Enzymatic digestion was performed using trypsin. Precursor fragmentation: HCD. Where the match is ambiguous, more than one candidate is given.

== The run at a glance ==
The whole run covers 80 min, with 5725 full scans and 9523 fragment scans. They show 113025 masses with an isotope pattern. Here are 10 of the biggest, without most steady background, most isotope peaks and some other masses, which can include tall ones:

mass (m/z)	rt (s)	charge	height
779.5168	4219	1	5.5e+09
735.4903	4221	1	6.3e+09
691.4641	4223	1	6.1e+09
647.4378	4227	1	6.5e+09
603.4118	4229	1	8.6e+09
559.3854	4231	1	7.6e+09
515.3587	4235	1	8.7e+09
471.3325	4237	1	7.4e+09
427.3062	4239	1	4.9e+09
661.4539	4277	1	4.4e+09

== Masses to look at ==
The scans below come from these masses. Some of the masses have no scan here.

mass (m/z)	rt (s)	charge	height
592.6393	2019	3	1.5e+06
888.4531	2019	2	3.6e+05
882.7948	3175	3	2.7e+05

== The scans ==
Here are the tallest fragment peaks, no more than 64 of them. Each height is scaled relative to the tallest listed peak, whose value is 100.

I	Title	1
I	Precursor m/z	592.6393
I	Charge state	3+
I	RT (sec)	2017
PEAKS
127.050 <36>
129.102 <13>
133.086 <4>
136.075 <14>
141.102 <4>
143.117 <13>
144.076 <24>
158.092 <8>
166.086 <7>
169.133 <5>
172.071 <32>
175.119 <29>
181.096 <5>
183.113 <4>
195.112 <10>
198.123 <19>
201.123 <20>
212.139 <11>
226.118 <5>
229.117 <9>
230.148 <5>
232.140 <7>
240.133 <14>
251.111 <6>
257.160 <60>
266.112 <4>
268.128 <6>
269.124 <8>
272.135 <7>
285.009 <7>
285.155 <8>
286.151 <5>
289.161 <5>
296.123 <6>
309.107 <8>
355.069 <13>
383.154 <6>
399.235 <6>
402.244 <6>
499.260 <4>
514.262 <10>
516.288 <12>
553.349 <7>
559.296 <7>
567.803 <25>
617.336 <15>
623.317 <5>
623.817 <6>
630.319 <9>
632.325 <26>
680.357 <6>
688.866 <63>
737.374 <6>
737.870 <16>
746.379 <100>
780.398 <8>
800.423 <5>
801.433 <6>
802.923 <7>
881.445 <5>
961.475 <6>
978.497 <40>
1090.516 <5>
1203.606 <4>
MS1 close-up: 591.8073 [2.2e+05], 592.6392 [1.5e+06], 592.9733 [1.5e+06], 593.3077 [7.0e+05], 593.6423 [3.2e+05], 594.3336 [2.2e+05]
Match: [+57.0215]-NLDIERPTYTNLNR
ID confidence: 0.90
Other contenders: n/a
Annotation: 175.119 (y1) | 289.161 (y2) | 402.244 (y3) | 516.288 (y4) | 617.336 (y5) | 780.398 (y6) | 881.445 (y7) | 978.497 (y8) | 567.803 (y9++) | 632.325 (y10++) | 688.866 (y11++) | 746.379 (y12++) | 802.923 (y13++) | 172.071 (b1) | 285.155 (b2) | 158.092 (y1-NH3) | 272.135 (y2-NH3) | 499.260 (y4-NH3) | 961.475 (y8-NH3) | 623.317 (y10-H2O++) | 623.817 (y10-NH3++) | 680.357 (y11-NH3++) | 737.374 (y12-H2O++) | 737.870 (y12-NH3++) | 268.128 (b2-NH3) | 383.154 (b3-NH3) | 144.076 (a1) | 257.160 (a2) | 201.123 (internal LD-CO) | 229.117 (internal LD) | 286.151 (internal ER) | 399.235 (internal IER) | 514.262 (internal DIER) | 136.075 (imm. Y)

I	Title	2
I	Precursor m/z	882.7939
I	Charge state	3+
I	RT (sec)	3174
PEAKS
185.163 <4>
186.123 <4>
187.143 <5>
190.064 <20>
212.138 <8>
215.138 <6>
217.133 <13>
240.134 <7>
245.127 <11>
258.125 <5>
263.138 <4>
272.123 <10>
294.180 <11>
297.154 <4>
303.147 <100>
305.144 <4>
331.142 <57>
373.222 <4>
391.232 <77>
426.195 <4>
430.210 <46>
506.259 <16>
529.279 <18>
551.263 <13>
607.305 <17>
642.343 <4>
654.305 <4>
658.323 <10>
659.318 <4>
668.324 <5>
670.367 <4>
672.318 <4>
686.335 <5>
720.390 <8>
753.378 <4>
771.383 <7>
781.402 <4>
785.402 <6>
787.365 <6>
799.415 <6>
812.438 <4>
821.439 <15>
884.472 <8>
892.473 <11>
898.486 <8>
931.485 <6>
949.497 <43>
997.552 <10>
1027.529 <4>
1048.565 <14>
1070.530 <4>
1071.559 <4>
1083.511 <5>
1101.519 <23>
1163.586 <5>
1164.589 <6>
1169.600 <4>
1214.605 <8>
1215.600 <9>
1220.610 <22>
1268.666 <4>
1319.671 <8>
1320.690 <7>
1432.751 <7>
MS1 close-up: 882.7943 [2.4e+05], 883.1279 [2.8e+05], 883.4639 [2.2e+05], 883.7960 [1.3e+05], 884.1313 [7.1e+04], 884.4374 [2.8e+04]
Match: [+57.0215]-C[+57.0215]IVVEEGKEILVGDVGATITDPFK
ID confidence: 0.75
Other contenders: something else [0.25]
Annotation: 294.180 (y2) | 391.232 (y3) | 506.259 (y4) | 607.305 (y5) | 720.390 (y6) | 821.439 (y7) | 892.473 (y8) | 949.497 (y9) | 1048.565 (y10) | 1163.586 (y11) | 1220.610 (y12) | 1319.671 (y13) | 1432.751 (y14) | 331.142 (b2) | 430.210 (b3) | 529.279 (b4) | 658.323 (b5) | 787.365 (b6) | 1101.519 (b9) | 551.263 (b9++) | 1214.605 (b10) | 373.222 (y3-H2O) | 931.485 (y9-H2O) | 1083.511 (b9-H2O) | 190.064 (a1) | 303.147 (a2) | 186.123 (internal GK) | 187.143 (internal TI-CO) | 215.138 (internal TI) | 217.133 (internal PF-CO) | 245.127 (internal PF) | 272.123 (internal VGD) | 1164.589 (y11 iso1) | 1215.600 (b10 iso1)

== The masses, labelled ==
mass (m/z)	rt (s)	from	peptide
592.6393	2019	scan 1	[+57.0215]-NLDIERPTYTNLNR
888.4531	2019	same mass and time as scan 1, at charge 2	[+57.0215]-NLDIERPTYTNLNR
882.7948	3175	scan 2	[+57.0215]-C[+57.0215]IVVEEGKEILVGDVGATITDPFK (uncertain)